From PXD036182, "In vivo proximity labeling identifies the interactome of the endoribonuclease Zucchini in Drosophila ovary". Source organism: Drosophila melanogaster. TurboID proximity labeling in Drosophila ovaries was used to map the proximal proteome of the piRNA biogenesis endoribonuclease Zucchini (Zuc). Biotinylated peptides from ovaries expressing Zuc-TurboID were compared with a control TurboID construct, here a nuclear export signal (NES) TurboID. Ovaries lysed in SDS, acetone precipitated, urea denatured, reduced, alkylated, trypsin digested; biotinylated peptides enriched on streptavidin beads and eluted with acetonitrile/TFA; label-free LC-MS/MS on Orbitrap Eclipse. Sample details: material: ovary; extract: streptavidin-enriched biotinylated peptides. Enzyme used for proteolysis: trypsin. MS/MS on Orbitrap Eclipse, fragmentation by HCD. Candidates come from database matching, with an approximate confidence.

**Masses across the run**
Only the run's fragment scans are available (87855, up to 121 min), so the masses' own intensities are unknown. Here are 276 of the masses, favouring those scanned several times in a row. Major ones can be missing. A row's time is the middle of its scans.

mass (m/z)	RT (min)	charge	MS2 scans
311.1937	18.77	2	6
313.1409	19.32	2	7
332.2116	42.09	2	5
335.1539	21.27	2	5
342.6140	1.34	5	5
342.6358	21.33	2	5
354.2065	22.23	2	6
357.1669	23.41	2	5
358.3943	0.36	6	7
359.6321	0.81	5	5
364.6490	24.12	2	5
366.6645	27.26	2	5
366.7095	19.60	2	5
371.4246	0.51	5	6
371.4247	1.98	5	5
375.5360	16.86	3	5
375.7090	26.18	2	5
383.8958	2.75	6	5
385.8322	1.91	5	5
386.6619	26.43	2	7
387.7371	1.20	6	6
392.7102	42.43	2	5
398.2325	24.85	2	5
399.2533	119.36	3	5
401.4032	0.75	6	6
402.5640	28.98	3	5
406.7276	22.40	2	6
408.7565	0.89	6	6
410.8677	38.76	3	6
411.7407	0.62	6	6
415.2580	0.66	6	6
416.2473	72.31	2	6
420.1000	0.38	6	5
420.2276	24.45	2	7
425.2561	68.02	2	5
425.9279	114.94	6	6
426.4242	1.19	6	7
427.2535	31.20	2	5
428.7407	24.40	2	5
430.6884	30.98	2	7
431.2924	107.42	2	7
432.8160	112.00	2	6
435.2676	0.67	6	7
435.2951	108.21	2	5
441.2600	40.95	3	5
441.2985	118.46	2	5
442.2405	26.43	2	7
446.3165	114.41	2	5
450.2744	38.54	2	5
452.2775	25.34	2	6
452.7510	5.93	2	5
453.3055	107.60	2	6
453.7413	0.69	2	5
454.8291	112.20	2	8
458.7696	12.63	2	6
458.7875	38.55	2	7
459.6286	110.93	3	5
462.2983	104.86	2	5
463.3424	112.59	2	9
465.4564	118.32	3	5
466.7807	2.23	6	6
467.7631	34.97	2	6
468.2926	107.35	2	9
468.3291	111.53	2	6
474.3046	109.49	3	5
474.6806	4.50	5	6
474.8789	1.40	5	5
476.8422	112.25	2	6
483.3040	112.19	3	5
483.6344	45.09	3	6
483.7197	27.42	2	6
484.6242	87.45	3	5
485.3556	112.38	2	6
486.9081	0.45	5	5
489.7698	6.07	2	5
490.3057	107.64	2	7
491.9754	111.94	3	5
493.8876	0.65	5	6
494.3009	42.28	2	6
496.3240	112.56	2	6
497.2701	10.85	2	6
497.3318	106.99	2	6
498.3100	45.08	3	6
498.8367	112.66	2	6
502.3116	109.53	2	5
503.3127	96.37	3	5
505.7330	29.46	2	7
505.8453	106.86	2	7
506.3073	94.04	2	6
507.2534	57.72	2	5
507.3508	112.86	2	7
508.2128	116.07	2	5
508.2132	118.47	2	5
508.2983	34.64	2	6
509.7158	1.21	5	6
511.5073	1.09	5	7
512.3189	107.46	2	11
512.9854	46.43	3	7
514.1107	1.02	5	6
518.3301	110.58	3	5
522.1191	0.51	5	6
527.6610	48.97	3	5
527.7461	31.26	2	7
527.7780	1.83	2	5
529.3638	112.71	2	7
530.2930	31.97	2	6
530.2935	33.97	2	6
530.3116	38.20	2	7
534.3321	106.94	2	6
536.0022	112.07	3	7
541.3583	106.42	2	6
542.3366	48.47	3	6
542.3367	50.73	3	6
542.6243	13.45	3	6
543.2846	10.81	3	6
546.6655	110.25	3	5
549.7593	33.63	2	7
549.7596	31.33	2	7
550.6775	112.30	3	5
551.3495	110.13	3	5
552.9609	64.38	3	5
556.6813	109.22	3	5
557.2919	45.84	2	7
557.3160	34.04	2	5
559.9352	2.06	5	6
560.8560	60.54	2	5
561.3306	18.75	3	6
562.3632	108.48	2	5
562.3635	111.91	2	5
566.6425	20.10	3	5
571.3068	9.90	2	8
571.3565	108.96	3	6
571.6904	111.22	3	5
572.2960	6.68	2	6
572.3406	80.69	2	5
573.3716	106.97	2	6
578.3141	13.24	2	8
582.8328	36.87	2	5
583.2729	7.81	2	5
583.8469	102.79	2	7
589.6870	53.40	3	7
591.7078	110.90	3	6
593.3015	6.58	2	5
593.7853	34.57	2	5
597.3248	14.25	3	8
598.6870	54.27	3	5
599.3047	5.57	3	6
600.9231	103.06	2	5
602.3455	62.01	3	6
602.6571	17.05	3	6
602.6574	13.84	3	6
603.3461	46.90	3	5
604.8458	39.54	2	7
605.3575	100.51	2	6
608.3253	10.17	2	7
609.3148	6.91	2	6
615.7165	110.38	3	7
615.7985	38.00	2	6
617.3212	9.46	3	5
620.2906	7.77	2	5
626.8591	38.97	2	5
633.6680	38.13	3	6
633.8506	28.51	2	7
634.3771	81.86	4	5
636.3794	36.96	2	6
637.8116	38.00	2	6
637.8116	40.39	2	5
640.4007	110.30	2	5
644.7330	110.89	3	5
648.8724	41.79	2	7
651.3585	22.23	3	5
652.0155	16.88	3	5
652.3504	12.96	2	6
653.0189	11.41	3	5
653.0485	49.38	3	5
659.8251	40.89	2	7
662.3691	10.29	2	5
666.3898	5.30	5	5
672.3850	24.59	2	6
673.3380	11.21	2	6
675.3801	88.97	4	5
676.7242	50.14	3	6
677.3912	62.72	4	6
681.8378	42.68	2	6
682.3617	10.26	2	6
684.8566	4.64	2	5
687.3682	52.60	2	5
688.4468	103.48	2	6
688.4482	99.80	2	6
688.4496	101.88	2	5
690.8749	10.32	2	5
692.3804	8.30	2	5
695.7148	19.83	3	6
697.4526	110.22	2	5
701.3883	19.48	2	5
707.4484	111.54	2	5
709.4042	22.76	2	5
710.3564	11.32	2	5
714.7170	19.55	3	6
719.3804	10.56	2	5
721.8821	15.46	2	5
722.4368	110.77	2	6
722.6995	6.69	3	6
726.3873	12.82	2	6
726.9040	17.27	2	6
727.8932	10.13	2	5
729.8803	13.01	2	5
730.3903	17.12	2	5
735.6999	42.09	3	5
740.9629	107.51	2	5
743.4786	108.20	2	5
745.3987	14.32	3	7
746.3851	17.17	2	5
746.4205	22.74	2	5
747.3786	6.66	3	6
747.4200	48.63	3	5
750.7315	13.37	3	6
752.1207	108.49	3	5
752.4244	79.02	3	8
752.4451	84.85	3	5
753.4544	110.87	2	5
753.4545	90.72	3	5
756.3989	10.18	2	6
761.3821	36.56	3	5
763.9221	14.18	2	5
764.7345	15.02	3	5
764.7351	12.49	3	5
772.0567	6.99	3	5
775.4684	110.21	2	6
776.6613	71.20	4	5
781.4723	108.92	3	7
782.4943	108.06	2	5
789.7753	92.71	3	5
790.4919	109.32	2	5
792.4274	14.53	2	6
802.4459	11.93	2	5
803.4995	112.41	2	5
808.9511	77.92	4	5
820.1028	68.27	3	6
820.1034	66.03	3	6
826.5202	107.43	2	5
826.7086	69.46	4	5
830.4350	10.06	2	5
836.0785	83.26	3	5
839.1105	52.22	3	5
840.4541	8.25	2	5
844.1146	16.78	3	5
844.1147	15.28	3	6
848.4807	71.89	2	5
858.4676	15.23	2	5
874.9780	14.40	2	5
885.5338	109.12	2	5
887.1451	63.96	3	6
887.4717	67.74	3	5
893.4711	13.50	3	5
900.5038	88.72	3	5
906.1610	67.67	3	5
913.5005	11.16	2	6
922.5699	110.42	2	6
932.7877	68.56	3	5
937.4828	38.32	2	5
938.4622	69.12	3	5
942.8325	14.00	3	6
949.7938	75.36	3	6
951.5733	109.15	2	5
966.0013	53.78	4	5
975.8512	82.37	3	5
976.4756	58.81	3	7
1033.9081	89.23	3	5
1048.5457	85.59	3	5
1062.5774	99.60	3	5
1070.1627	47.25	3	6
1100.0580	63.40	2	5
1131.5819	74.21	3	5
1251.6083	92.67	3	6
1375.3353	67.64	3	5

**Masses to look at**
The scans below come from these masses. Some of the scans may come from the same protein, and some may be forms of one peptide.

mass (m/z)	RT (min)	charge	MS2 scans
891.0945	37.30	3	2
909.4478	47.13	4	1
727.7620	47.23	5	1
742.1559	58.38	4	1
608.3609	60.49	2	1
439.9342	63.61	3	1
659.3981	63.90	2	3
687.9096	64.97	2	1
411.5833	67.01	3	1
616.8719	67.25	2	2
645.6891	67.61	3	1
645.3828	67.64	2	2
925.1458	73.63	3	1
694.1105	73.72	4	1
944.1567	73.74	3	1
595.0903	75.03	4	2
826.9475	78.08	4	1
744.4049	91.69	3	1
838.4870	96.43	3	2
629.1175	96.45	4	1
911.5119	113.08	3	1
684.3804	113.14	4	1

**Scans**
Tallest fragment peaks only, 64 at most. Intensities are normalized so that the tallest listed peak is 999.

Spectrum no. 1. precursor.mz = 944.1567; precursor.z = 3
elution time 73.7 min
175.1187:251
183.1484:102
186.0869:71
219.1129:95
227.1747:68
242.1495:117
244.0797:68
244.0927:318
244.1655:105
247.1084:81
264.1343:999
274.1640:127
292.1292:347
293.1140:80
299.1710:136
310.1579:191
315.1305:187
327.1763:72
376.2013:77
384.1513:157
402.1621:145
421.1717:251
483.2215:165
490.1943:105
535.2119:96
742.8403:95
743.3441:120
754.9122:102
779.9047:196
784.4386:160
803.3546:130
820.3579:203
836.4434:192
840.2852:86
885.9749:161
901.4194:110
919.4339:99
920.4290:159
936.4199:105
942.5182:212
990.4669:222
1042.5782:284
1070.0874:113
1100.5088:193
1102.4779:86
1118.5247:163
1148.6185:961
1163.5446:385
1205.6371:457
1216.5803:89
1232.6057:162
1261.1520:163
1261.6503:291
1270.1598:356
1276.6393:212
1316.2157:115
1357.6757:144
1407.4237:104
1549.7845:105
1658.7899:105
Candidates, best first:
* (cam)-AYENPDSLLVLTQIVMSDRPVQER (35%)
Source protein: FI03275p (CG32164-RA, B5RIL6), if the peptide is right
Identified fragments: 264.1343: a(2)+, 1148.6185: y(20)++, 1205.6371: y(21)++, 1270.1598: y(22)++, 292.1292: b(2)+, 244.0927: internal EN, 1261.6503: y(22)-NH3++, 1042.5782: y(18)++, 175.1187: y(1)+, 421.1717: b(3)+, 942.5182: y(16)++, 779.9047: y(13)++, 1100.5088: y(9)-NH3+, 836.4434: y(14)++, 1261.1520: y(22)-H2O++, 885.9749: y(15)++, 784.4386: y(6)+, 242.1495: internal QI, 535.2119: b(4)+, 293.1140: internal YE, 227.1747: internal LL

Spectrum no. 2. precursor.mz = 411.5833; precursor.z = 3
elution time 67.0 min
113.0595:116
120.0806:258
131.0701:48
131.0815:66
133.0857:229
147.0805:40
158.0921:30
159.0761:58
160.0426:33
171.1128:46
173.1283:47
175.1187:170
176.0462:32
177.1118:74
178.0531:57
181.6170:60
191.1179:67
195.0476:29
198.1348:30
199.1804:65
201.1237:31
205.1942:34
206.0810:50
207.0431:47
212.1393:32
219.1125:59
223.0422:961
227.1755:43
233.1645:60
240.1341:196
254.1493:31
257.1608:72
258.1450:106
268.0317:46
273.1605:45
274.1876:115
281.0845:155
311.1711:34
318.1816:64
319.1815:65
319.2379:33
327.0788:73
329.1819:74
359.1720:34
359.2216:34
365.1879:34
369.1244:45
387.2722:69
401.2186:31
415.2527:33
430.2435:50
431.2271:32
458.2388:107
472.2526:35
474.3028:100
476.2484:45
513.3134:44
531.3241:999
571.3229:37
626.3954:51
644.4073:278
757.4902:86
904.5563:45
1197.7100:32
Candidates, best first:
* GTVAFIIGSLVR (99%)
Source protein: FI03275p (CG32164-RA, B5RIL6)
Identified fragments: 531.3241: y(5)+, 644.4073: y(6)+, 120.0806: imm F, 240.1341: b(3)-H2O+, 175.1187: y(1)+, 274.1876: y(2)+, 458.2388: b(5)-H2O+, 258.1450: b(3)+, 474.3028: y(4)+, 757.4902: y(7)+, 329.1819: b(4)+, 257.1608: y(2)-NH3+, 387.2722: y(3)+, 191.1179: internal AF-CO, 131.0815: a(2)+, 199.1804: internal II-CO, 318.1816: internal VAF, 219.1125: internal AF, 159.0761: b(2)+, 626.3954: y(6)-H2O+, 173.1283: internal TV-CO, 171.1128: internal VA, 904.5563: y(8)+, 476.2484: b(5)+, 513.3134: y(5)-H2O+, 227.1755: internal II, 571.3229: b(6)-H2O+, 311.1711: b(4)-H2O+, 201.1237: internal TV, 158.0921: y(1)-NH3+

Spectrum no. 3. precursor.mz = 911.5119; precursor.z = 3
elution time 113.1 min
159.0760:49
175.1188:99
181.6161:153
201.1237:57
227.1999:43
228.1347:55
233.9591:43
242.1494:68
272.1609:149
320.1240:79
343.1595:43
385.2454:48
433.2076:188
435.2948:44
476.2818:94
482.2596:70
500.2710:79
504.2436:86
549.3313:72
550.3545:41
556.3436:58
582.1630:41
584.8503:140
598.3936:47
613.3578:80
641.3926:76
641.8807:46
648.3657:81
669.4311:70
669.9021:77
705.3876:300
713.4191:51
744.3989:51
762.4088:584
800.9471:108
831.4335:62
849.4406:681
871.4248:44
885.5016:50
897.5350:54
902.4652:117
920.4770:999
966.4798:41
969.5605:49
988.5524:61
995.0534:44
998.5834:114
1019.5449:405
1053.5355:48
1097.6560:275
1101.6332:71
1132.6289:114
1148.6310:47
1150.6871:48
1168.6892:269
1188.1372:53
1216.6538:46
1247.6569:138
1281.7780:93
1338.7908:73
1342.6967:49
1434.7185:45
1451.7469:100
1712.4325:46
Candidates, best first:
* TGLLDLGKSLVALGFDLVASGGTATSLR (99%)
Source protein: Bifunctional purine biosynthesis protein ATIC (BEST:GH11240, Q9VC18)
Identified fragments: 920.4770: y(10)+, 849.4406: y(9)+, 762.4088: y(8)+, 1019.5449: y(11)+, 705.3876: y(7)+, 1097.6560: b(11)+, 1168.6892: b(12)+, 433.2076: internal LGFD, 272.1609: b(3)+, 584.8503: b(12)++, 1247.6569: y(13)+, 902.4652: y(10)-H2O+, 1132.6289: y(12)+, 998.5834: b(10)+, 800.9471: b(16)++, 1451.7469: y(15)+, 175.1188: y(1)+, 476.2818: y(4)+, 1281.7780: b(13)+, 648.3657: y(6)+, 613.3578: b(6)+, 500.2710: b(5)+, 320.1240: internal GFD, 669.9021: b(14)++, 641.3926: b(13)++, 1338.7908: b(14)+, 549.3313: b(11)++, 482.2596: b(5)-H2O+, 242.1494: internal ALG, 831.4335: y(9)-H2O+, 201.1237: internal SL, 744.3989: y(8)-H2O+, 885.5016: b(9)+, 159.0760: b(2)+, 1150.6871: b(12)-H2O+, 385.2454: b(4)+, 1434.7185: y(15)-NH3+

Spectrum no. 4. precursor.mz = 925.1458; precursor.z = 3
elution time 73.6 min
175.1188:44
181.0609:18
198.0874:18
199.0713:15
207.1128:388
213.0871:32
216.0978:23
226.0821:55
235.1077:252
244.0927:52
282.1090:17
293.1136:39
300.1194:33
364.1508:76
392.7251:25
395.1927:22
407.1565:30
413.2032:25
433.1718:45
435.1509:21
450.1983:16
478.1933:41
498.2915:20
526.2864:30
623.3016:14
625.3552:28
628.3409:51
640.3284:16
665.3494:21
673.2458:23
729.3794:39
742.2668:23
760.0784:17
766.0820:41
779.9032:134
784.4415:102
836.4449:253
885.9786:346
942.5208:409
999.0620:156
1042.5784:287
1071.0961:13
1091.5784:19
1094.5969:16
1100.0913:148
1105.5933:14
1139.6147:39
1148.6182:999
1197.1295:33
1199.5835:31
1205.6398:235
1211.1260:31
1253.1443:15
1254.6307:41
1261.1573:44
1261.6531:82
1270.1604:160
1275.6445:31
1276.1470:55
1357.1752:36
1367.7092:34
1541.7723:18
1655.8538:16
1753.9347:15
Candidates, best first:
* AYENPDSLLVLTQIVMSDRPVQER (99%)
Source protein: FI03275p (CG32164-RA, B5RIL6)
Identified fragments: 1148.6182: y(20)++, 942.5208: y(16)++, 207.1128: a(2)+, 885.9786: y(15)++, 1042.5784: y(18)++, 836.4449: y(14)++, 235.1077: b(2)+, 1205.6398: y(21)++, 1270.1604: y(22)++, 999.0620: y(17)++, 1100.0913: y(19)++, 779.9032: y(13)++, 784.4415: y(6)+, 1261.6531: y(22)-NH3++, 364.1508: b(3)+, 226.0821: internal EN-H2O, 244.0927: internal EN, 628.3409: y(5)+, 433.1718: internal VMSD, 175.1188: y(1)+, 1261.1573: y(22)-H2O++, 478.1933: b(4)+, 293.1136: internal YE, 1139.6147: y(20)-H2O++, 729.3794: y(12)++, 300.1194: internal PDS, 1197.1295: y(21)-NH3++, 213.0871: internal PD, 1199.5835: y(10)-NH3+, 407.1565: internal YEN, 526.2864: internal PDSLL, 625.3552: internal PDSLLV, 413.2032: internal PDSL, 392.7251: y(6)++, 216.0978: internal EN-CO, 673.2458: b(6)-NH3+, 665.3494: y(11)++, 1091.5784: y(19)-NH3++, 1541.7723: y(13)-NH3+, 282.1090: internal PDS-H2O, 450.1983: a(4)+, 1753.9347: y(15)-NH3+

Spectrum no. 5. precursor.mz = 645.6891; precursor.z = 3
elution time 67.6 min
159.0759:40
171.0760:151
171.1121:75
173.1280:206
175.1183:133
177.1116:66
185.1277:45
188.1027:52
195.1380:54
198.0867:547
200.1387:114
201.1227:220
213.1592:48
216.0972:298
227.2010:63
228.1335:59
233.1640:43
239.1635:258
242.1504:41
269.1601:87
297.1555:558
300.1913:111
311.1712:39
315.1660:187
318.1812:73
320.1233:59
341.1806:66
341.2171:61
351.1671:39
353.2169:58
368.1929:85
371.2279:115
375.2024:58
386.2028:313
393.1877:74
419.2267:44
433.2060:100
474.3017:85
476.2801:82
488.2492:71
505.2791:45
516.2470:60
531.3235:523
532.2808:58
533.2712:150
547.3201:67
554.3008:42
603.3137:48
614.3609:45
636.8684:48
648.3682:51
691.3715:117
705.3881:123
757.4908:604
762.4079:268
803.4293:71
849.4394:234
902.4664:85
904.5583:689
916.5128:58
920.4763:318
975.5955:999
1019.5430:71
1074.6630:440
Compared with scan 3, this peptide measures about 797.47 Da lighter. The peaks in common include scan 3's y(1)+, y(4)+, y(6)+, y(7)+, y(8)+, y(9)+, y(10)+ and y(11)+. Moved by the same mass: scan 3's b(11)+ to 300.1913 (b(3)+ here), b(12)+ to 371.2279 (b(4)+ here).
Candidates, best first:
* SLVALGFDLVASGGTATSLR (99%)
Source protein: Bifunctional purine biosynthesis protein ATIC (BEST:GH11240, Q9VC18)
Identified fragments: 198.0867: internal ASG-H2O, 920.4763: y(10)+, 216.0972: internal ASG, 762.4079: y(8)+, 849.4394: y(9)+, 201.1227: b(2)+, 173.1280: a(2)+, 315.1660: internal VASG, 175.1183: y(1)+, 705.3881: y(7)+, 371.2279: b(4)+, 300.1913: b(3)+, 433.2060: internal LGFD, 902.4664: y(10)-H2O+, 476.2801: y(4)+, 318.1812: internal LGF, 1019.5430: y(11)+, 803.4293: b(8)+, 547.3201: y(5)+, 341.2171: internal VALG, 320.1233: internal GFD, 353.2169: b(4)-H2O+, 916.5128: b(9)+, 648.3682: y(6)+, 242.1504: internal ALG

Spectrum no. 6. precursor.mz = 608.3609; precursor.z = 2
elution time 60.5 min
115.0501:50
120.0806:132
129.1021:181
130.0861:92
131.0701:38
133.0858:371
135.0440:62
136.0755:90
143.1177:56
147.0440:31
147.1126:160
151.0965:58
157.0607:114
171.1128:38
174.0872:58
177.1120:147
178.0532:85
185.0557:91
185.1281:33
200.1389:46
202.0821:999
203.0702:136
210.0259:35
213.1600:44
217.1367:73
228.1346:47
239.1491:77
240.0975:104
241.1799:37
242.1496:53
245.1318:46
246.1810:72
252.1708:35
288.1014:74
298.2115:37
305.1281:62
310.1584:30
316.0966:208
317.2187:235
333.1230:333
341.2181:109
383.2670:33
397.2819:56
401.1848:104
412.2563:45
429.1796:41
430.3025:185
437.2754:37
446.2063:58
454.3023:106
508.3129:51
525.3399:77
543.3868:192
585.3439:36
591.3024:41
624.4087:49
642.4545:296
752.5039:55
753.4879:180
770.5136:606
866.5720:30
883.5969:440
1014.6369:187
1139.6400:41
Candidates, best first:
* SNMLQVLIAVK (99%)
Source protein: FI03275p (CG32164-RA, B5RIL6)
Identified fragments: 202.0821: b(2)+, 770.5136: y(7)+, 883.5969: y(8)+, 333.1230: b(3)+, 642.4545: y(6)+, 317.2187: y(3)+, 316.0966: b(3)-NH3+, 543.3868: y(5)+, 1014.6369: y(9)+, 430.3025: y(4)+, 129.1021: y(1)-H2O+, 753.4879: y(7)-NH3+, 147.1126: y(1)+, 341.2181: internal LQV, 454.3023: internal LQVL, 130.0861: y(1)-NH3+, 185.0557: b(2)-NH3+, 217.1367: internal ML-CO, 246.1810: y(2)+, 305.1281: a(3)+, 446.2063: b(4)+, 174.0872: a(2)+, 143.1177: internal AV-CO, 397.2819: internal VLIA, 242.1496: internal LQ, 228.1346: internal QV, 200.1389: internal QV-CO, 245.1318: internal ML, 213.1600: internal VL, 429.1796: b(4)-NH3+, 171.1128: internal AV, 298.2115: internal LIA, 185.1281: internal IA, 866.5720: y(8)-NH3+

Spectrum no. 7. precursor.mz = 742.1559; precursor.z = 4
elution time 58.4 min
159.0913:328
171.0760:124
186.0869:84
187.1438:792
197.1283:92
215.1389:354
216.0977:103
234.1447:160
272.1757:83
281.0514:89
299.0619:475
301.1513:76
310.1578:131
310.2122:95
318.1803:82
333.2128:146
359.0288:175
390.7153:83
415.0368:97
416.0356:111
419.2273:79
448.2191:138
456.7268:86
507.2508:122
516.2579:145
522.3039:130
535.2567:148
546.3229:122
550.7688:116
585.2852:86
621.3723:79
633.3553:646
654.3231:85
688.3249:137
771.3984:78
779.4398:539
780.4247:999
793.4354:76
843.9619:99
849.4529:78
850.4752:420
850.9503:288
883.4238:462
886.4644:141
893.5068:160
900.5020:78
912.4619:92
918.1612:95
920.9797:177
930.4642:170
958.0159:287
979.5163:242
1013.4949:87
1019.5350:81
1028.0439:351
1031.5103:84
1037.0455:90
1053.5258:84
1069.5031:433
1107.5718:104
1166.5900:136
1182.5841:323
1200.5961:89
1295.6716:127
Candidates, best first:
* TIFGLTLEQKRNDAVIDASLFSNVVSK (90%)
Source protein: Bifunctional purine biosynthesis protein ATIC (BEST:GH11240, Q9VC18)
Identified fragments: 780.4247: y(7)+, 187.1438: a(2)+, 633.3553: b(6)+, 215.1389: b(2)+, 1028.0439: b(19)-H2O++, 958.0159: b(17)++, 234.1447: y(2)+, 893.5068: y(8)+, 333.2128: y(3)+, 448.2191: internal FSNV, 546.3229: y(5)+, 843.9619: b(15)++, 197.1283: b(2)-H2O+, 1037.0455: b(19)++, 390.7153: y(7)++, 318.1803: internal IFG, 419.2273: b(4)+, 900.5020: b(16)++, 301.1513: internal SNV

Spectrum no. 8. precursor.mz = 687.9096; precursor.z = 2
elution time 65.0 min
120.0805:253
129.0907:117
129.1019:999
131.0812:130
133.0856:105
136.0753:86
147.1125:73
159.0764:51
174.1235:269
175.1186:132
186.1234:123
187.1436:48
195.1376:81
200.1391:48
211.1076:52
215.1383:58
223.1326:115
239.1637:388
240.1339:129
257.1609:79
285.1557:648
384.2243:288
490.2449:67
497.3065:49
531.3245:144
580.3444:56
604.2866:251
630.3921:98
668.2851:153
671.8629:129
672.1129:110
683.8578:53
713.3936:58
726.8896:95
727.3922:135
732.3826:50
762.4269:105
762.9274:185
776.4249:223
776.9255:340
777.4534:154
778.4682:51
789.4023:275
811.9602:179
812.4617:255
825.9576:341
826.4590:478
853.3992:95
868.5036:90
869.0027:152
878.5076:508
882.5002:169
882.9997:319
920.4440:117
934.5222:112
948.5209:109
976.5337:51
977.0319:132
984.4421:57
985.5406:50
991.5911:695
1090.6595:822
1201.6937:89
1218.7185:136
Candidates, best first:
* (cam)-VQVLTFVGSLVR (85%)
Source protein: FI03275p (CG32164-RA, B5RIL6)
Identified fragments: 129.1019: a(1)+, 1090.6595: y(10)+, 991.5911: y(9)+, 285.1557: b(2)+, 878.5076: y(8)+, 384.2243: b(3)+, 120.0805: imm F, 777.4534: y(7)+, 531.3245: y(5)+, 1218.7185: y(11)+, 175.1186: y(1)+, 630.3921: y(6)+, 1201.6937: y(11)-NH3+, 257.1609: a(2)+, 215.1383: internal LT, 580.3444: b(5)-H2O+, 497.3065: b(4)+, 187.1436: internal LT-CO

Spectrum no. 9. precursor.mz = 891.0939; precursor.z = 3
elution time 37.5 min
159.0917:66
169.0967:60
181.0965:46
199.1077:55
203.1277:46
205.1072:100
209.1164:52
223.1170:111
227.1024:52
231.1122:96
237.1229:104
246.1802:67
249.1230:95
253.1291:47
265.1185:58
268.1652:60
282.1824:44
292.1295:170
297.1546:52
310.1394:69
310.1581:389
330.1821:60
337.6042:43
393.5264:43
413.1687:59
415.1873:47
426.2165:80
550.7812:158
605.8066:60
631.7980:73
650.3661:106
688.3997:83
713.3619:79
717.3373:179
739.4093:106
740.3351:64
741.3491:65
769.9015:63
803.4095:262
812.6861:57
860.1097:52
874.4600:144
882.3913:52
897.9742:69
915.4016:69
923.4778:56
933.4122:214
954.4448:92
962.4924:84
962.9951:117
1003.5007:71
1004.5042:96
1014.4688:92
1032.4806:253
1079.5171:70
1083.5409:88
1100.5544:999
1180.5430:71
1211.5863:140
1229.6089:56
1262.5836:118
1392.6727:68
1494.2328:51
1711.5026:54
Candidates, best first:
* YQAK(bio)SEVFTYQPEADNTLNVK (40%)
Source protein: Nucleolar protein 58 (nop5, Q9VM69), if the peptide is right
Identified fragments: 1100.5544: y(10)+, 1032.4806: b(7)+, 933.4122: b(6)+, 717.3373: b(4)+, 292.1295: b(2)+, 550.7812: y(10)++, 874.4600: y(8)+, 1211.5863: y(11)-NH3+, 1262.5836: b(9)-H2O+, 237.1229: internal TY-CO, 231.1122: internal FT-H2O, 249.1230: internal FT, 1014.4688: b(7)-H2O+, 688.3997: y(6)+, 426.2165: internal AK(bio), 631.7980: b(9)-H2O++, 1003.5007: y(9)+, 915.4016: b(6)-H2O+, 246.1802: y(2)+, 605.8066: y(11)-H2O++, 413.1687: internal PEAD, 265.1185: internal TY, 199.1077: internal PE-CO, 227.1024: internal PE

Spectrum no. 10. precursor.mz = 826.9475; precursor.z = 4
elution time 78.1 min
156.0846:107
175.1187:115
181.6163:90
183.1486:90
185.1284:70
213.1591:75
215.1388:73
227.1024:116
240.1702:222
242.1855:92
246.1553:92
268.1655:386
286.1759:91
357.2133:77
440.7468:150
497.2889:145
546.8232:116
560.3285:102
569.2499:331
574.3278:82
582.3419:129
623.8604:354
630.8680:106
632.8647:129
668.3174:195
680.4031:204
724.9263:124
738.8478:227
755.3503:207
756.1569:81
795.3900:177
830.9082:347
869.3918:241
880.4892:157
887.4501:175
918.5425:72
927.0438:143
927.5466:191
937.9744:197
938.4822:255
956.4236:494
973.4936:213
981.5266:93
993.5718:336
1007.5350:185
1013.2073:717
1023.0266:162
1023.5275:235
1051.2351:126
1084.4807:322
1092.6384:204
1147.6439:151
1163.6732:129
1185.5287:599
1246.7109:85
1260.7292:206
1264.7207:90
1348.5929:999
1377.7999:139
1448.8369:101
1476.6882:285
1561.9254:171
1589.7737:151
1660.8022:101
Candidates, best first:
* GPLPEVAVRDLIVATIALKYTQSNSVC(cam)YAR (99%)
Source protein: Bifunctional purine biosynthesis protein ATIC (BEST:GH11240, Q9VC18)
Identified fragments: 1348.5929: y(11)+, 1013.2073: y(27)+++, 1185.5287: y(10)+, 956.4236: y(8)+, 268.1655: b(3)+, 830.9082: y(14)++, 569.2499: y(4)+, 1084.4807: y(9)+, 1476.6882: y(12)+, 938.4822: y(16)++ M+1, 869.3918: y(7)+, 1023.5275: y(18)++ M+1, 738.8478: y(12)++, 240.1702: a(3)+, 973.4936: y(17)++, 755.3503: y(6)+, 1260.7292: b(12)+, 680.4031: b(13)++, 937.9744: y(16)++, 668.3174: y(5)+, 795.3900: y(13)++, 887.4501: y(15)++, 1023.0266: y(18)++, 1147.6439: b(11)+, 1589.7737: y(13)+, 227.1024: internal PE, 175.1187: y(1)+, 630.8680: b(12)++, 1660.8022: y(14)+, 246.1553: y(2)+, 242.1855: internal LK, 286.1759: internal ATI, 574.3278: b(11)++, 357.2133: internal ATIA, 213.1591: internal IV, 215.1388: internal TI, 185.1284: internal IA

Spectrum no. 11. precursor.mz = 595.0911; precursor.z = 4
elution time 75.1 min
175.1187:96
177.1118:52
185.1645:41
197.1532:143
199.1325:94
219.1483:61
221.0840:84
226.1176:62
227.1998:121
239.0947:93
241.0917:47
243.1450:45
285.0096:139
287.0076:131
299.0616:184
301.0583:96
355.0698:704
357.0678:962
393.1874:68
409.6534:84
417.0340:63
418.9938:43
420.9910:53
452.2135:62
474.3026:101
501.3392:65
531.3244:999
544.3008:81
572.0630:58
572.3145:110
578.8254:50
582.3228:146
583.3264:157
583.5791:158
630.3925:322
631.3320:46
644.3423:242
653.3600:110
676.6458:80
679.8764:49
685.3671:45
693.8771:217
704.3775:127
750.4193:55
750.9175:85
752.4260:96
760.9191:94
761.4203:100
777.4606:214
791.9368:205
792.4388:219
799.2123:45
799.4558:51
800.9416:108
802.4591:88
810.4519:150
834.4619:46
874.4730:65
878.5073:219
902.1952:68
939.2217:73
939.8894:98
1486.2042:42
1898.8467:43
Compared with scan 8, the neutral mass is about 1002.53 Da heavier. The peaks in common include that scan's y(1)+, y(5)+, y(6)+, y(7)+ and y(8)+.
Candidates, best first:
* NKQFDASIRVQVLTFVGSLVR (90%)
Source protein: FI03275p (CG32164-RA, B5RIL6)
Identified fragments: 531.3244: y(5)+, 630.3925: y(6)+, 644.3423: b(11)++, 878.5073: y(8)+, 792.4388: b(14)-H2O++ M+1, 693.8771: b(12)++, 777.4606: y(7)+, 791.9368: b(14)-H2O++, 583.3264: b(15)+++, 800.9416: b(14)++, 474.3026: y(4)+, 175.1187: y(1)+, 750.9175: b(13)++ M+1, 874.4730: b(15)++, 226.1176: b(2)-NH3+, 750.4193: b(13)++, 685.3671: b(12)-NH3++, 243.1450: b(2)+

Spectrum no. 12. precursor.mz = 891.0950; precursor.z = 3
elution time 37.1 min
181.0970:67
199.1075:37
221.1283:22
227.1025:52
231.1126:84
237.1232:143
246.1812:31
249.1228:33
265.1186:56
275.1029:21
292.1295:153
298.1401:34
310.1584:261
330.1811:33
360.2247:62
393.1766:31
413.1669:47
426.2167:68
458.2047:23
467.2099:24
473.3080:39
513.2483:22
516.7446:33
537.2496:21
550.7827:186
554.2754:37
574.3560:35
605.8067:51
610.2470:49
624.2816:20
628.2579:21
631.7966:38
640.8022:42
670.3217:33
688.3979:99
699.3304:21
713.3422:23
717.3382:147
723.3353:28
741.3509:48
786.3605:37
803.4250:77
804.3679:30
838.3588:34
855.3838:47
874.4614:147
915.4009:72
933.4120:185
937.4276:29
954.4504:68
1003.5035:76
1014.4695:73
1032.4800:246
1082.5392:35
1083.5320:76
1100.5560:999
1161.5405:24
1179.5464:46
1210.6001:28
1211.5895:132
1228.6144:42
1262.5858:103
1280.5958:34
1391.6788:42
Candidates, best first:
* YQAK(bio)SEVFTYQPEADNTLNVK (85%)
Source protein: Nucleolar protein 58 (nop5, Q9VM69)
Identified fragments: 1100.5560: y(10)+, 1032.4800: b(7)+, 550.7827: y(10)++, 933.4120: b(6)+, 292.1295: b(2)+, 874.4614: y(8)+, 717.3382: b(4)+, 237.1232: internal TY-CO, 1211.5895: y(11)-NH3+, 1262.5858: b(9)-H2O+, 688.3979: y(6)+, 231.1126: internal FT-H2O, 803.4250: y(7)+, 1003.5035: y(9)+, 1083.5320: y(10)-NH3+, 1014.4695: b(7)-H2O+, 915.4009: b(6)-H2O+, 426.2167: internal AK(bio), 360.2247: y(3)+, 265.1186: internal TY, 227.1025: internal PE, 605.8067: y(11)-H2O++, 413.1669: internal PEAD, 1179.5464: b(8)+, 640.8022: b(9)++, 1228.6144: y(11)+, 1391.6788: y(12)+, 473.3080: y(4)+, 631.7966: b(9)-H2O++, 199.1075: internal PE-CO, 554.2754: internal QAK(bio), 786.3605: b(11)++, 574.3560: y(5)+, 1082.5392: y(10)-H2O+, 1280.5958: b(9)+, 298.1401: internal PEA, 516.7446: b(7)++, 249.1228: internal FT, 670.3217: internal K(bio)SEV, 246.1812: y(2)+, 393.1766: internal TYQ, 804.3679: b(5)+, 1210.6001: y(11)-H2O+, 467.2099: b(6)++, 1161.5405: b(8)-H2O+, 458.2047: b(6)-H2O++, 513.2483: internal AK(bio)S, 221.1283: internal FT-CO, 275.1029: b(2)-NH3+, 699.3304: b(4)-H2O+, 628.2579: internal PEADNT

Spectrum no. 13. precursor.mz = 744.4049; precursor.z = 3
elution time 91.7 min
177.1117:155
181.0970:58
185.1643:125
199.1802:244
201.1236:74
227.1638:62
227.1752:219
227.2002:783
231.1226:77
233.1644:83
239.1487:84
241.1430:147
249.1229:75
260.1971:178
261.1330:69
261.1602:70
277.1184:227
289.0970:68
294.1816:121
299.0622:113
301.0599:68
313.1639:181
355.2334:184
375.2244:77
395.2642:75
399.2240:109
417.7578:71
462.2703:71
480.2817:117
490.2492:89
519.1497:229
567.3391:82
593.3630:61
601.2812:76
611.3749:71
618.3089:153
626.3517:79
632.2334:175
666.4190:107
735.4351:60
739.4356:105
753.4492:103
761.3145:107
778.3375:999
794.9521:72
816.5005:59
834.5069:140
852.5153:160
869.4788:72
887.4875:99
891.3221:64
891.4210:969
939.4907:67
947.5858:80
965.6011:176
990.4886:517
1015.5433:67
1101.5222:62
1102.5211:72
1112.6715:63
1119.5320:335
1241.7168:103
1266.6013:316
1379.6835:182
Candidates, best first:
* LLQPTLSVLFEVIC(cam)QDDLK (99%)
Source protein: FI03275p (CG32164-RA, B5RIL6)
Identified fragments: 778.3375: y(6)+, 891.4210: y(7)+, 990.4886: y(8)+, 1119.5320: y(9)+, 1266.6013: y(10)+, 199.1802: a(2)+, 519.1497: internal C(cam)QDD, 277.1184: internal FE, 227.1752: b(2)+, 355.2334: b(3)+, 1379.6835: y(11)+, 260.1971: y(2)+, 965.6011: b(9)+, 852.5153: b(8)+, 618.3089: y(5)+, 834.5069: b(8)-H2O+, 399.2240: internal PTLS, 666.4190: b(6)+, 761.3145: y(6)-NH3+, 1241.7168: b(11)+, 753.4492: b(7)+, 490.2492: y(4)+, 233.1644: internal LF-CO, 947.5858: b(9)-H2O+, 375.2244: y(3)+, 601.2812: y(5)-NH3+, 249.1229: internal FE-CO, 201.1236: internal LS, 1102.5211: y(9)-H2O+ M+1, 611.3749: internal PTLSVL, 261.1602: internal LF, 289.0970: internal C(cam)Q, 1112.6715: b(10)+, 1101.5222: y(9)-H2O+, 735.4351: b(7)-H2O+

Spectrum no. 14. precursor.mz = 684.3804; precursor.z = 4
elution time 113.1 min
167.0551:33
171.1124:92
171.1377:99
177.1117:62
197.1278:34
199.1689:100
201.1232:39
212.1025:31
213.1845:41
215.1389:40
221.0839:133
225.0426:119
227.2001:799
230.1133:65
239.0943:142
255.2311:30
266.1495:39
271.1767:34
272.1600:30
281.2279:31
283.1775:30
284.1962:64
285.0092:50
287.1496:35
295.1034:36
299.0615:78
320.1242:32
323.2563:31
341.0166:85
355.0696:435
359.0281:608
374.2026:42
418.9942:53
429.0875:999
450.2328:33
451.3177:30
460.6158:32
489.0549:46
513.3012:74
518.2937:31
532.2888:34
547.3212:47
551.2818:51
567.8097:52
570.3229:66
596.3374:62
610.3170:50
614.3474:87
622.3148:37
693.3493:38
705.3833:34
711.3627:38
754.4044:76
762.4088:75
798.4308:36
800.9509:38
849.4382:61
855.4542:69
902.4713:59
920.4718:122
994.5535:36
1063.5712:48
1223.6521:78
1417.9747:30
Candidates, best first:
* TGLLDLGKSLVALGFDLVASGGTATSLR selected as M+2 (90%)
Source protein: Bifunctional purine biosynthesis protein ATIC (BEST:GH11240, Q9VC18)
Identified fragments: 920.4718: y(10)+, 762.4088: y(8)+, 849.4382: y(9)+, 902.4713: y(10)-H2O+, 547.3212: y(5)+, 800.9509: b(16)++, 705.3833: y(7)+, 271.1767: y(2)-NH3+, 272.1600: b(3)+

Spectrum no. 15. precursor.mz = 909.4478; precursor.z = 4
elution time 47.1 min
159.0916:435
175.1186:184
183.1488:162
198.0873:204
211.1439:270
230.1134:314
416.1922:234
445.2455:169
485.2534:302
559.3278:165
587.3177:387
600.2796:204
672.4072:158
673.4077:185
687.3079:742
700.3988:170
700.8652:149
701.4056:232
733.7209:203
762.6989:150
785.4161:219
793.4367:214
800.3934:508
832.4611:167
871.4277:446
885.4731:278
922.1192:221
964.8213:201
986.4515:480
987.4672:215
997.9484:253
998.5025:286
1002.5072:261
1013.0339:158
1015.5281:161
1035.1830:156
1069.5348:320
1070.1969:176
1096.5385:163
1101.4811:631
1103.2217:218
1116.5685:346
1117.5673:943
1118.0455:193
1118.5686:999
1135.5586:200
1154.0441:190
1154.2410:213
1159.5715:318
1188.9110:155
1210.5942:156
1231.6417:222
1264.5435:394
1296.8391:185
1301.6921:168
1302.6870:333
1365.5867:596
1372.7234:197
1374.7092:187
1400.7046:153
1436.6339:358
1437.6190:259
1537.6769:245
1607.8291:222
Candidates, best first:
* ASGNTTVETRQALALKAFTHTATYDDAISDYFR (90%)
Source protein: Bifunctional purine biosynthesis protein ATIC (BEST:GH11240, Q9VC18)
Identified fragments: 687.3079: y(5)+, 1101.4811: y(9)+, 1365.5867: y(11)+, 800.3934: y(6)+, 986.4515: y(8)+, 871.4277: y(7)+, 1264.5435: y(10)+, 1436.6339: y(12)+, 1159.5715: y(31)+++, 485.2534: y(3)+, 1537.6769: y(13)+, 922.1192: b(26)+++, 198.0873: b(3)-H2O+, 600.2796: y(4)+, 733.7209: b(21)+++, 1372.7234: a(14)+, 1118.0455: y(19)++, 175.1186: y(1)+, 1035.1830: y(27)+++, 1400.7046: b(14)+, 700.8652: b(14)++

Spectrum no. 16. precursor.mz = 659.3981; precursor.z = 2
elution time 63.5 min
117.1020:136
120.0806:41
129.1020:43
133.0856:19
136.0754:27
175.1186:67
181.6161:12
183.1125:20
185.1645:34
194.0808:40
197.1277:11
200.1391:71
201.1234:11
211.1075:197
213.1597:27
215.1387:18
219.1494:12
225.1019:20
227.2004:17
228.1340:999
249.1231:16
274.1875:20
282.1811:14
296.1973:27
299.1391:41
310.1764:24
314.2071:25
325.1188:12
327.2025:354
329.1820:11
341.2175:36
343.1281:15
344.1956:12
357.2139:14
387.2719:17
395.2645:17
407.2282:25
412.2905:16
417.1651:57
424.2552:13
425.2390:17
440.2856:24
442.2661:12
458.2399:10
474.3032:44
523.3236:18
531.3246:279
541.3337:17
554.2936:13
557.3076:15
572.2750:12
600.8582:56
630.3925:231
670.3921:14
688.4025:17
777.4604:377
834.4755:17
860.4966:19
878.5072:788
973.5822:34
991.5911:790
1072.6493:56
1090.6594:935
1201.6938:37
Compared with scan 8, the neutral mass is about 57.02 Da lighter. Shared peaks include scan 8's y(1)+, y(5)+, y(6)+, y(7)+, y(8)+, y(9)+ and y(10)+. Moved by the same mass: scan 8's b(2)+ to 228.1340, b(3)+ to 327.2025, b(4)+ to 440.2856.
Candidates, best first:
* VQVLTFVGSLVR (99%)
Source protein: FI03275p (CG32164-RA, B5RIL6)
Identified fragments: 228.1340: b(2)+, 1090.6594: y(10)+, 991.5911: y(9)+, 878.5072: y(8)+, 777.4604: y(7)+, 327.2025: b(3)+, 531.3246: y(5)+, 630.3925: y(6)+, 211.1075: b(2)-NH3+, 200.1391: a(2)+, 175.1186: y(1)+, 600.8582: y(11)-H2O++, 1072.6493: y(10)-H2O+, 474.3032: y(4)+, 120.0806: imm F, 1201.6938: y(11)-NH3+, 341.2175: internal QVL, 973.5822: y(9)-H2O+, 185.1645: internal VL-CO, 213.1597: internal VL, 296.1973: internal VLT-H2O, 314.2071: internal VLT, 440.2856: b(4)+, 310.1764: b(3)-NH3+, 274.1875: y(2)+, 183.1125: internal SL-H2O, 860.4966: y(8)-H2O+, 523.3236: b(5)-H2O+, 215.1387: internal LT, 387.2719: y(3)+, 541.3337: b(5)+, 688.4025: b(6)+, 249.1231: internal TF, 412.2905: a(4)+, 670.3921: b(6)-H2O+, 357.2139: internal VGSL, 442.2661: internal QVLT, 197.1277: internal LT-H2O, 201.1234: internal SL

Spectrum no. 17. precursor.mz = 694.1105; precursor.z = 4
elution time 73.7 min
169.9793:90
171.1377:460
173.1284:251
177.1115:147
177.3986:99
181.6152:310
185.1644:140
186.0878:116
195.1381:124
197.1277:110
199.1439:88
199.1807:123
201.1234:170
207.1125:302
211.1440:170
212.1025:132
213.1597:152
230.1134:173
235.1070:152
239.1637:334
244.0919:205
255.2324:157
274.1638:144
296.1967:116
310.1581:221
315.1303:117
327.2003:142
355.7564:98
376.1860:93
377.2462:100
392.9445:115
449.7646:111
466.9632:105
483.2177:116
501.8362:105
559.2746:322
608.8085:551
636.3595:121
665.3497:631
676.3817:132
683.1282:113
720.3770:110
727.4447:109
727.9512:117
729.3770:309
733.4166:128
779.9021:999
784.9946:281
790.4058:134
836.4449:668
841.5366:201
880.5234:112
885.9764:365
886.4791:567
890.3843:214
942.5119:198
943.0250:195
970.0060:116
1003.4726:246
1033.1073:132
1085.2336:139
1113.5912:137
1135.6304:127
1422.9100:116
The same neutral mass as scan 4, in a different charge state and at about the same time. Shared peaks include scan 4's b(2)+, y(11)++, y(12)++, y(13)++, y(14)++, y(15)++ and y(16)++.
Candidates, best first:
* AYENPDSLLVLTQIVMSDRPVQER (90%)
Source protein: FI03275p (CG32164-RA, B5RIL6)
Identified fragments: 779.9021: y(13)++, 836.4449: y(14)++, 665.3497: y(11)++, 886.4791: y(15)++ M+1, 608.8085: y(10)++, 885.9764: y(15)++, 559.2746: y(9)++, 729.3770: y(12)++, 207.1125: a(2)+, 1003.4726: b(9)+, 890.3843: b(8)+, 942.5119: y(16)++, 235.1070: b(2)+, 720.3770: y(12)-H2O++

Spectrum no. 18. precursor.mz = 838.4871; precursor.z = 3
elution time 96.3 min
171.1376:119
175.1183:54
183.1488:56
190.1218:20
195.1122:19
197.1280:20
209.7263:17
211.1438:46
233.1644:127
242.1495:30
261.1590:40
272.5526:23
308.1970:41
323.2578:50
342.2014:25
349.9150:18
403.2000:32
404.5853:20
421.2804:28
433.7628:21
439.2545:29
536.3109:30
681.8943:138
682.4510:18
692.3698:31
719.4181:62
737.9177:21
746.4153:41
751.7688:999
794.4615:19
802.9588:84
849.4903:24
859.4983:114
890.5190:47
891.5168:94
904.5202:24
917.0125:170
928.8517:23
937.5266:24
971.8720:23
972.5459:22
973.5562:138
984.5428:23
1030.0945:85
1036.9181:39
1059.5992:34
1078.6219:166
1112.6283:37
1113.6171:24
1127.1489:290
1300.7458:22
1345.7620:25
Candidates, best first:
* FIPPLLDLLEPALQSPEPVLRR (99%)
Source protein: FI03275p (CG32164-RA, B5RIL6)
Identified fragments: 751.7688: y(20)+++, 1127.1489: y(20)++, 917.0125: y(16)++, 1078.6219: y(19)++, 681.8943: y(12)++, 973.5562: y(17)++, 233.1644: a(2)+, 859.4983: y(15)++, 1030.0945: y(18)++, 802.9588: y(14)++, 719.4181: y(19)+++, 183.1488: internal IP-CO, 175.1183: y(1)+, 211.1438: internal IP, 308.1970: internal IPP, 746.4153: y(13)++, 261.1590: b(2)+, 242.1495: internal LQ, 439.2545: internal PLLD, 421.2804: internal IPPL, 1345.7620: y(12)-NH3+, 342.2014: internal LLD, 849.4903: y(7)-NH3+, 433.7628: y(7)++, 197.1280: internal PV, 195.1122: internal PP

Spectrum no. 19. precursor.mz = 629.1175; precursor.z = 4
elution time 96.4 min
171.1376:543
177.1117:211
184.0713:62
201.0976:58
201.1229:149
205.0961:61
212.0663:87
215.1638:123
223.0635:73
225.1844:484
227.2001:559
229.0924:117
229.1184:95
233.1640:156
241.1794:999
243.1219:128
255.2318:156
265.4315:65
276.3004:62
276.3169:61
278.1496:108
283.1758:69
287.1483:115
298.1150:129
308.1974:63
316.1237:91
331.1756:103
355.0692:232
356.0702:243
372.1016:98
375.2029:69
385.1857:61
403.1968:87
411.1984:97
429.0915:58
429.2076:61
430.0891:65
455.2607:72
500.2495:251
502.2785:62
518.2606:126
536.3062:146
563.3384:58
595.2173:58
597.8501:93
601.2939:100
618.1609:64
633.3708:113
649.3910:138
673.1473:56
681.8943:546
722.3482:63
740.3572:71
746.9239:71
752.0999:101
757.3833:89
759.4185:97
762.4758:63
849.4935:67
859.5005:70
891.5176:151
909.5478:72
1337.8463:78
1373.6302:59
Candidates, best first:
* FIPPLLDLLEPALQSPEPVLRR (90%)
Source protein: FI03275p (CG32164-RA, B5RIL6)
Identified fragments: 681.8943: y(12)++, 233.1640: a(2)+, 633.3708: y(11)++, 597.8501: y(10)++, 909.5478: b(8)+, 455.2607: b(4)+, 859.5005: y(15)++, 849.4935: y(7)-NH3+

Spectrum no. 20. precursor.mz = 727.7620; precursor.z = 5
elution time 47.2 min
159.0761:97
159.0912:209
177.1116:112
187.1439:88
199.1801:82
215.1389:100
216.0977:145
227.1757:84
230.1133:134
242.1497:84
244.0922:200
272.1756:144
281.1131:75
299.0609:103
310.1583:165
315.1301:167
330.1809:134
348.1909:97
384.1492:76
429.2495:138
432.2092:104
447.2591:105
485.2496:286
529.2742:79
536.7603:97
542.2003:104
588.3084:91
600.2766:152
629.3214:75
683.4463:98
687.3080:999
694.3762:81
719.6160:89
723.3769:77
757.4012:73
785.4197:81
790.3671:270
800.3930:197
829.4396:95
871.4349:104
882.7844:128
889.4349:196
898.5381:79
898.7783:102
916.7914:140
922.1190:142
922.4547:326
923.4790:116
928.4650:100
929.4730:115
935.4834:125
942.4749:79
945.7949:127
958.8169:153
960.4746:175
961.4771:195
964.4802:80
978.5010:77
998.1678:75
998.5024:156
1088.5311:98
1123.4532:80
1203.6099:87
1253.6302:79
Same neutral mass as scan 15, at another charge and at about the same time. Shared peaks include that scan's b(26)+++, y(3)+, y(4)+, y(5)+, y(6)+ and y(7)+.
Candidates, best first:
* ASGNTTVETRQALALKAFTHTATYDDAISDYFR (90%)
Source protein: Bifunctional purine biosynthesis protein ATIC (BEST:GH11240, Q9VC18)
Identified fragments: 687.3080: y(5)+, 922.4547: b(26)+++ M+1, 485.2496: y(3)+, 800.3930: y(6)+, 600.2766: y(4)+, 216.0977: b(3)+, 922.1190: b(26)+++, 945.7949: b(27)+++, 871.4349: y(7)+, 159.0761: b(2)+, 757.4012: b(15)++

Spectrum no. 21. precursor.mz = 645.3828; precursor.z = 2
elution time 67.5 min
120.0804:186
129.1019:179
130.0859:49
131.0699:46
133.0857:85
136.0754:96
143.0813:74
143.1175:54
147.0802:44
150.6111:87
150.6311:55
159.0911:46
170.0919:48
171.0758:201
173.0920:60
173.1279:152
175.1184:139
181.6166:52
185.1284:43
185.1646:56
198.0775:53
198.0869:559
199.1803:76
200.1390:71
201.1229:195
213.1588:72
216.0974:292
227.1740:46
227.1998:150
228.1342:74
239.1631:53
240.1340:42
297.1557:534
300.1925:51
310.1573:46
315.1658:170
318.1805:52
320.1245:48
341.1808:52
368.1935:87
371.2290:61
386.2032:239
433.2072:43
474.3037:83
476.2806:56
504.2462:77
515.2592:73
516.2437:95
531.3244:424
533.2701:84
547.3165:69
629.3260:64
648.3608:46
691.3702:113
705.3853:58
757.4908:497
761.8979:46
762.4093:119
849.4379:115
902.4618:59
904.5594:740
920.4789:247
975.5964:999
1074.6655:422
Compared with scan 2, the neutral mass is about 57.02 Da heavier. Shared peaks include that scan's y(1)+, y(4)+, y(5)+, y(7)+ and y(8)+. Moved by the same mass: scan 2's b(2)+ to 216.0974, b(3)+ to 315.1658, b(4)+ to 386.2032, b(5)+ to 533.2701.
Candidates, best first:
* (cam)-GTVAFIIGSLVR (50%)
Source protein: FI03275p (CG32164-RA, B5RIL6), if the peptide is right
Identified fragments: 975.5964: y(9)+, 904.5594: y(8)+, 198.0869: b(2)-H2O+, 297.1557: b(3)-H2O+, 757.4908: y(7)+, 531.3244: y(5)+, 1074.6655: y(10)+, 216.0974: b(2)+, 386.2032: b(4)+, 201.1229: internal TV, 120.0804: imm F, 315.1658: b(3)+, 173.1279: internal TV-CO, 175.1184: y(1)+, 368.1935: b(4)-H2O+, 533.2701: b(5)+, 474.3037: y(4)+, 199.1803: internal II-CO, 515.2592: b(5)-H2O+, 213.1588: internal LV, 371.2290: internal IIGS, 185.1646: internal LV-CO, 318.1805: internal VAF, 300.1925: internal SLV, 227.1740: internal II

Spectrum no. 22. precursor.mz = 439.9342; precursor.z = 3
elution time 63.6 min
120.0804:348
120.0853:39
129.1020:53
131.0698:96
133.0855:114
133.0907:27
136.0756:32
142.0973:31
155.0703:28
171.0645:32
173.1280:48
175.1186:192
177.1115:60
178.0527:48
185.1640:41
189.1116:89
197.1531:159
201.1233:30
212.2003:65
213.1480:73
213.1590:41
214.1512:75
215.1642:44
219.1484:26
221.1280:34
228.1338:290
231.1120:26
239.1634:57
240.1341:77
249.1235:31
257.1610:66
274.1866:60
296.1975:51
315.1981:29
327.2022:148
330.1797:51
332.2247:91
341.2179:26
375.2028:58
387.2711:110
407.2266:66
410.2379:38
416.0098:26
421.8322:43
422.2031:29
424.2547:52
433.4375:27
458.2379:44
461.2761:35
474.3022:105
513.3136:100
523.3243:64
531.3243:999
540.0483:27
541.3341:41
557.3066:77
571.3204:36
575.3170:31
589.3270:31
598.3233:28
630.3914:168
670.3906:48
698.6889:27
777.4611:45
The same neutral mass as scan 16, at another charge and at about the same time. Shared peaks include that scan's b(5)+, y(1)+, y(2)+, y(3)+, y(4)+, y(5)+, y(6)+ and y(7)+.
Candidates, best first:
* VQVLTFVGSLVR (99%)
Source protein: FI03275p (CG32164-RA, B5RIL6)
Identified fragments: 531.3243: y(5)+, 120.0804: imm F, 228.1338: b(2)+, 175.1186: y(1)+, 630.3914: y(6)+, 327.2022: b(3)+, 387.2711: y(3)+, 474.3022: y(4)+, 513.3136: y(5)-H2O+, 257.1610: y(2)-NH3+, 523.3243: b(5)-H2O+, 274.1866: y(2)+, 670.3906: b(6)-H2O+, 173.1280: internal SL-CO, 777.4611: y(7)+, 541.3341: b(5)+, 213.1590: internal VL, 185.1640: internal VL-CO, 461.2761: internal VLTF, 221.1280: internal TF-CO, 249.1235: internal TF, 201.1233: internal SL, 341.2179: internal QVL, 231.1120: internal TF-H2O

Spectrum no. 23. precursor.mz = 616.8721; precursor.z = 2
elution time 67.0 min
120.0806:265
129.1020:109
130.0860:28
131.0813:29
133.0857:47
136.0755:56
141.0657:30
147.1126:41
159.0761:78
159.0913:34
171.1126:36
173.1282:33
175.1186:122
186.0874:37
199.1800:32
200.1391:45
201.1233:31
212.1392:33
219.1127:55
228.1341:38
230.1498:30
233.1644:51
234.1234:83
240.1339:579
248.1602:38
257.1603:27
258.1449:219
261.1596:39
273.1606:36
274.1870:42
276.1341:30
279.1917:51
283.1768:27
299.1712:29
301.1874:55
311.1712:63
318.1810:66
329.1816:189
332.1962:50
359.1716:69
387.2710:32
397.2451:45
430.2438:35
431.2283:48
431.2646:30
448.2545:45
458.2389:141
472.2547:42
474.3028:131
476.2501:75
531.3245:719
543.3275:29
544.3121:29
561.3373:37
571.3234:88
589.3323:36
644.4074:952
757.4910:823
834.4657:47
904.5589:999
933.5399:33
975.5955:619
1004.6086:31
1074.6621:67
Same neutral mass as scan 2, in a different charge state and at about the same time. The peaks in common include scan 2's y(1)+, y(2)+, y(3)+, y(4)+, y(5)+, y(6)+, y(7)+ and y(8)+.
Candidates, best first:
* GTVAFIIGSLVR (99%)
Source protein: FI03275p (CG32164-RA, B5RIL6)
Identified fragments: 904.5589: y(8)+, 644.4074: y(6)+, 757.4910: y(7)+, 531.3245: y(5)+, 975.5955: y(9)+, 240.1339: b(3)-H2O+, 120.0806: imm F, 258.1449: b(3)+, 329.1816: b(4)+, 458.2389: b(5)-H2O+, 474.3028: y(4)+, 175.1186: y(1)+, 571.3234: b(6)-H2O+, 159.0761: b(2)+, 476.2501: b(5)+, 1074.6621: y(10)+, 318.1810: internal VAF, 311.1712: b(4)-H2O+, 301.1874: a(4)+, 219.1127: internal AF, 233.1644: internal FI-CO, 332.1962: internal AFI, 448.2545: a(5)+, 274.1870: y(2)+, 261.1596: internal FI, 561.3373: a(6)+, 589.3323: b(6)+, 171.1126: internal VA, 173.1282: internal TV-CO, 387.2710: y(3)+, 201.1233: internal TV, 230.1498: a(3)+, 431.2646: internal VAFI, 141.0657: b(2)-H2O+, 131.0813: a(2)+, 257.1603: y(2)-NH3+

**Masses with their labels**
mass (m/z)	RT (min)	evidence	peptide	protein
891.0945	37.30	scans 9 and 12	YQAK(bio)SEVFTYQPEADNTLNVK	nop5
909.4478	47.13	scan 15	ASGNTTVETRQALALKAFTHTATYDDAISDYFR	Bifunctional purine biosynthesis protein ATIC (Q9VC18)
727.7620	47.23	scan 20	ASGNTTVETRQALALKAFTHTATYDDAISDYFR	Bifunctional purine biosynthesis protein ATIC (Q9VC18)
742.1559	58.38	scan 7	TIFGLTLEQKRNDAVIDASLFSNVVSK	Bifunctional purine biosynthesis protein ATIC (Q9VC18)
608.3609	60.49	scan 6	SNMLQVLIAVK	FI03275p (B5RIL6)
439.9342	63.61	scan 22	VQVLTFVGSLVR	FI03275p (B5RIL6)
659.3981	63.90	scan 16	VQVLTFVGSLVR	FI03275p (B5RIL6)
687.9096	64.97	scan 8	(cam)-VQVLTFVGSLVR	FI03275p (B5RIL6)
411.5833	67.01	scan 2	GTVAFIIGSLVR	FI03275p (B5RIL6)
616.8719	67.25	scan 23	GTVAFIIGSLVR	FI03275p (B5RIL6)
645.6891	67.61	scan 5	SLVALGFDLVASGGTATSLR	Bifunctional purine biosynthesis protein ATIC (Q9VC18)
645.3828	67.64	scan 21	(cam)-GTVAFIIGSLVR (uncertain)	FI03275p (B5RIL6), if the peptide is right
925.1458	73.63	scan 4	AYENPDSLLVLTQIVMSDRPVQER	FI03275p (B5RIL6)
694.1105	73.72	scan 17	AYENPDSLLVLTQIVMSDRPVQER	FI03275p (B5RIL6)
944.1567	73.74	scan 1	(cam)-AYENPDSLLVLTQIVMSDRPVQER (only a guess)	FI03275p (B5RIL6), if the peptide is right
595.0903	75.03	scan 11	NKQFDASIRVQVLTFVGSLVR	FI03275p (B5RIL6)
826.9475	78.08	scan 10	GPLPEVAVRDLIVATIALKYTQSNSVC(cam)YAR	Bifunctional purine biosynthesis protein ATIC (Q9VC18)
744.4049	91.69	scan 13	LLQPTLSVLFEVIC(cam)QDDLK	FI03275p (B5RIL6)
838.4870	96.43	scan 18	FIPPLLDLLEPALQSPEPVLRR	FI03275p (B5RIL6)
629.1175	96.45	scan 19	FIPPLLDLLEPALQSPEPVLRR	FI03275p (B5RIL6)
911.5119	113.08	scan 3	TGLLDLGKSLVALGFDLVASGGTATSLR	Bifunctional purine biosynthesis protein ATIC (Q9VC18)
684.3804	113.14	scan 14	TGLLDLGKSLVALGFDLVASGGTATSLR selected as M+2	Bifunctional purine biosynthesis protein ATIC (Q9VC18)

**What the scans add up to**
- Scans 2, 4, 6, 8, 11, 13, 16, 17, 18, 19, 22 and 23: 7 peptides of FI03275p (CG32164-RA, B5RIL6). These scans cover residues 71-94, 124-134, 140-151, 309-329, 340-358 and 392-413 of its 1120 residues. Scans 1 and 21 may belong here too.
- Scans 3, 5, 7, 10, 14, 15 and 20: 5 peptides of Bifunctional purine biosynthesis protein ATIC (BEST:GH11240, Q9VC18). These scans cover residues 15-42, 160-192, 378-404 and 406-435 of its 590 residues.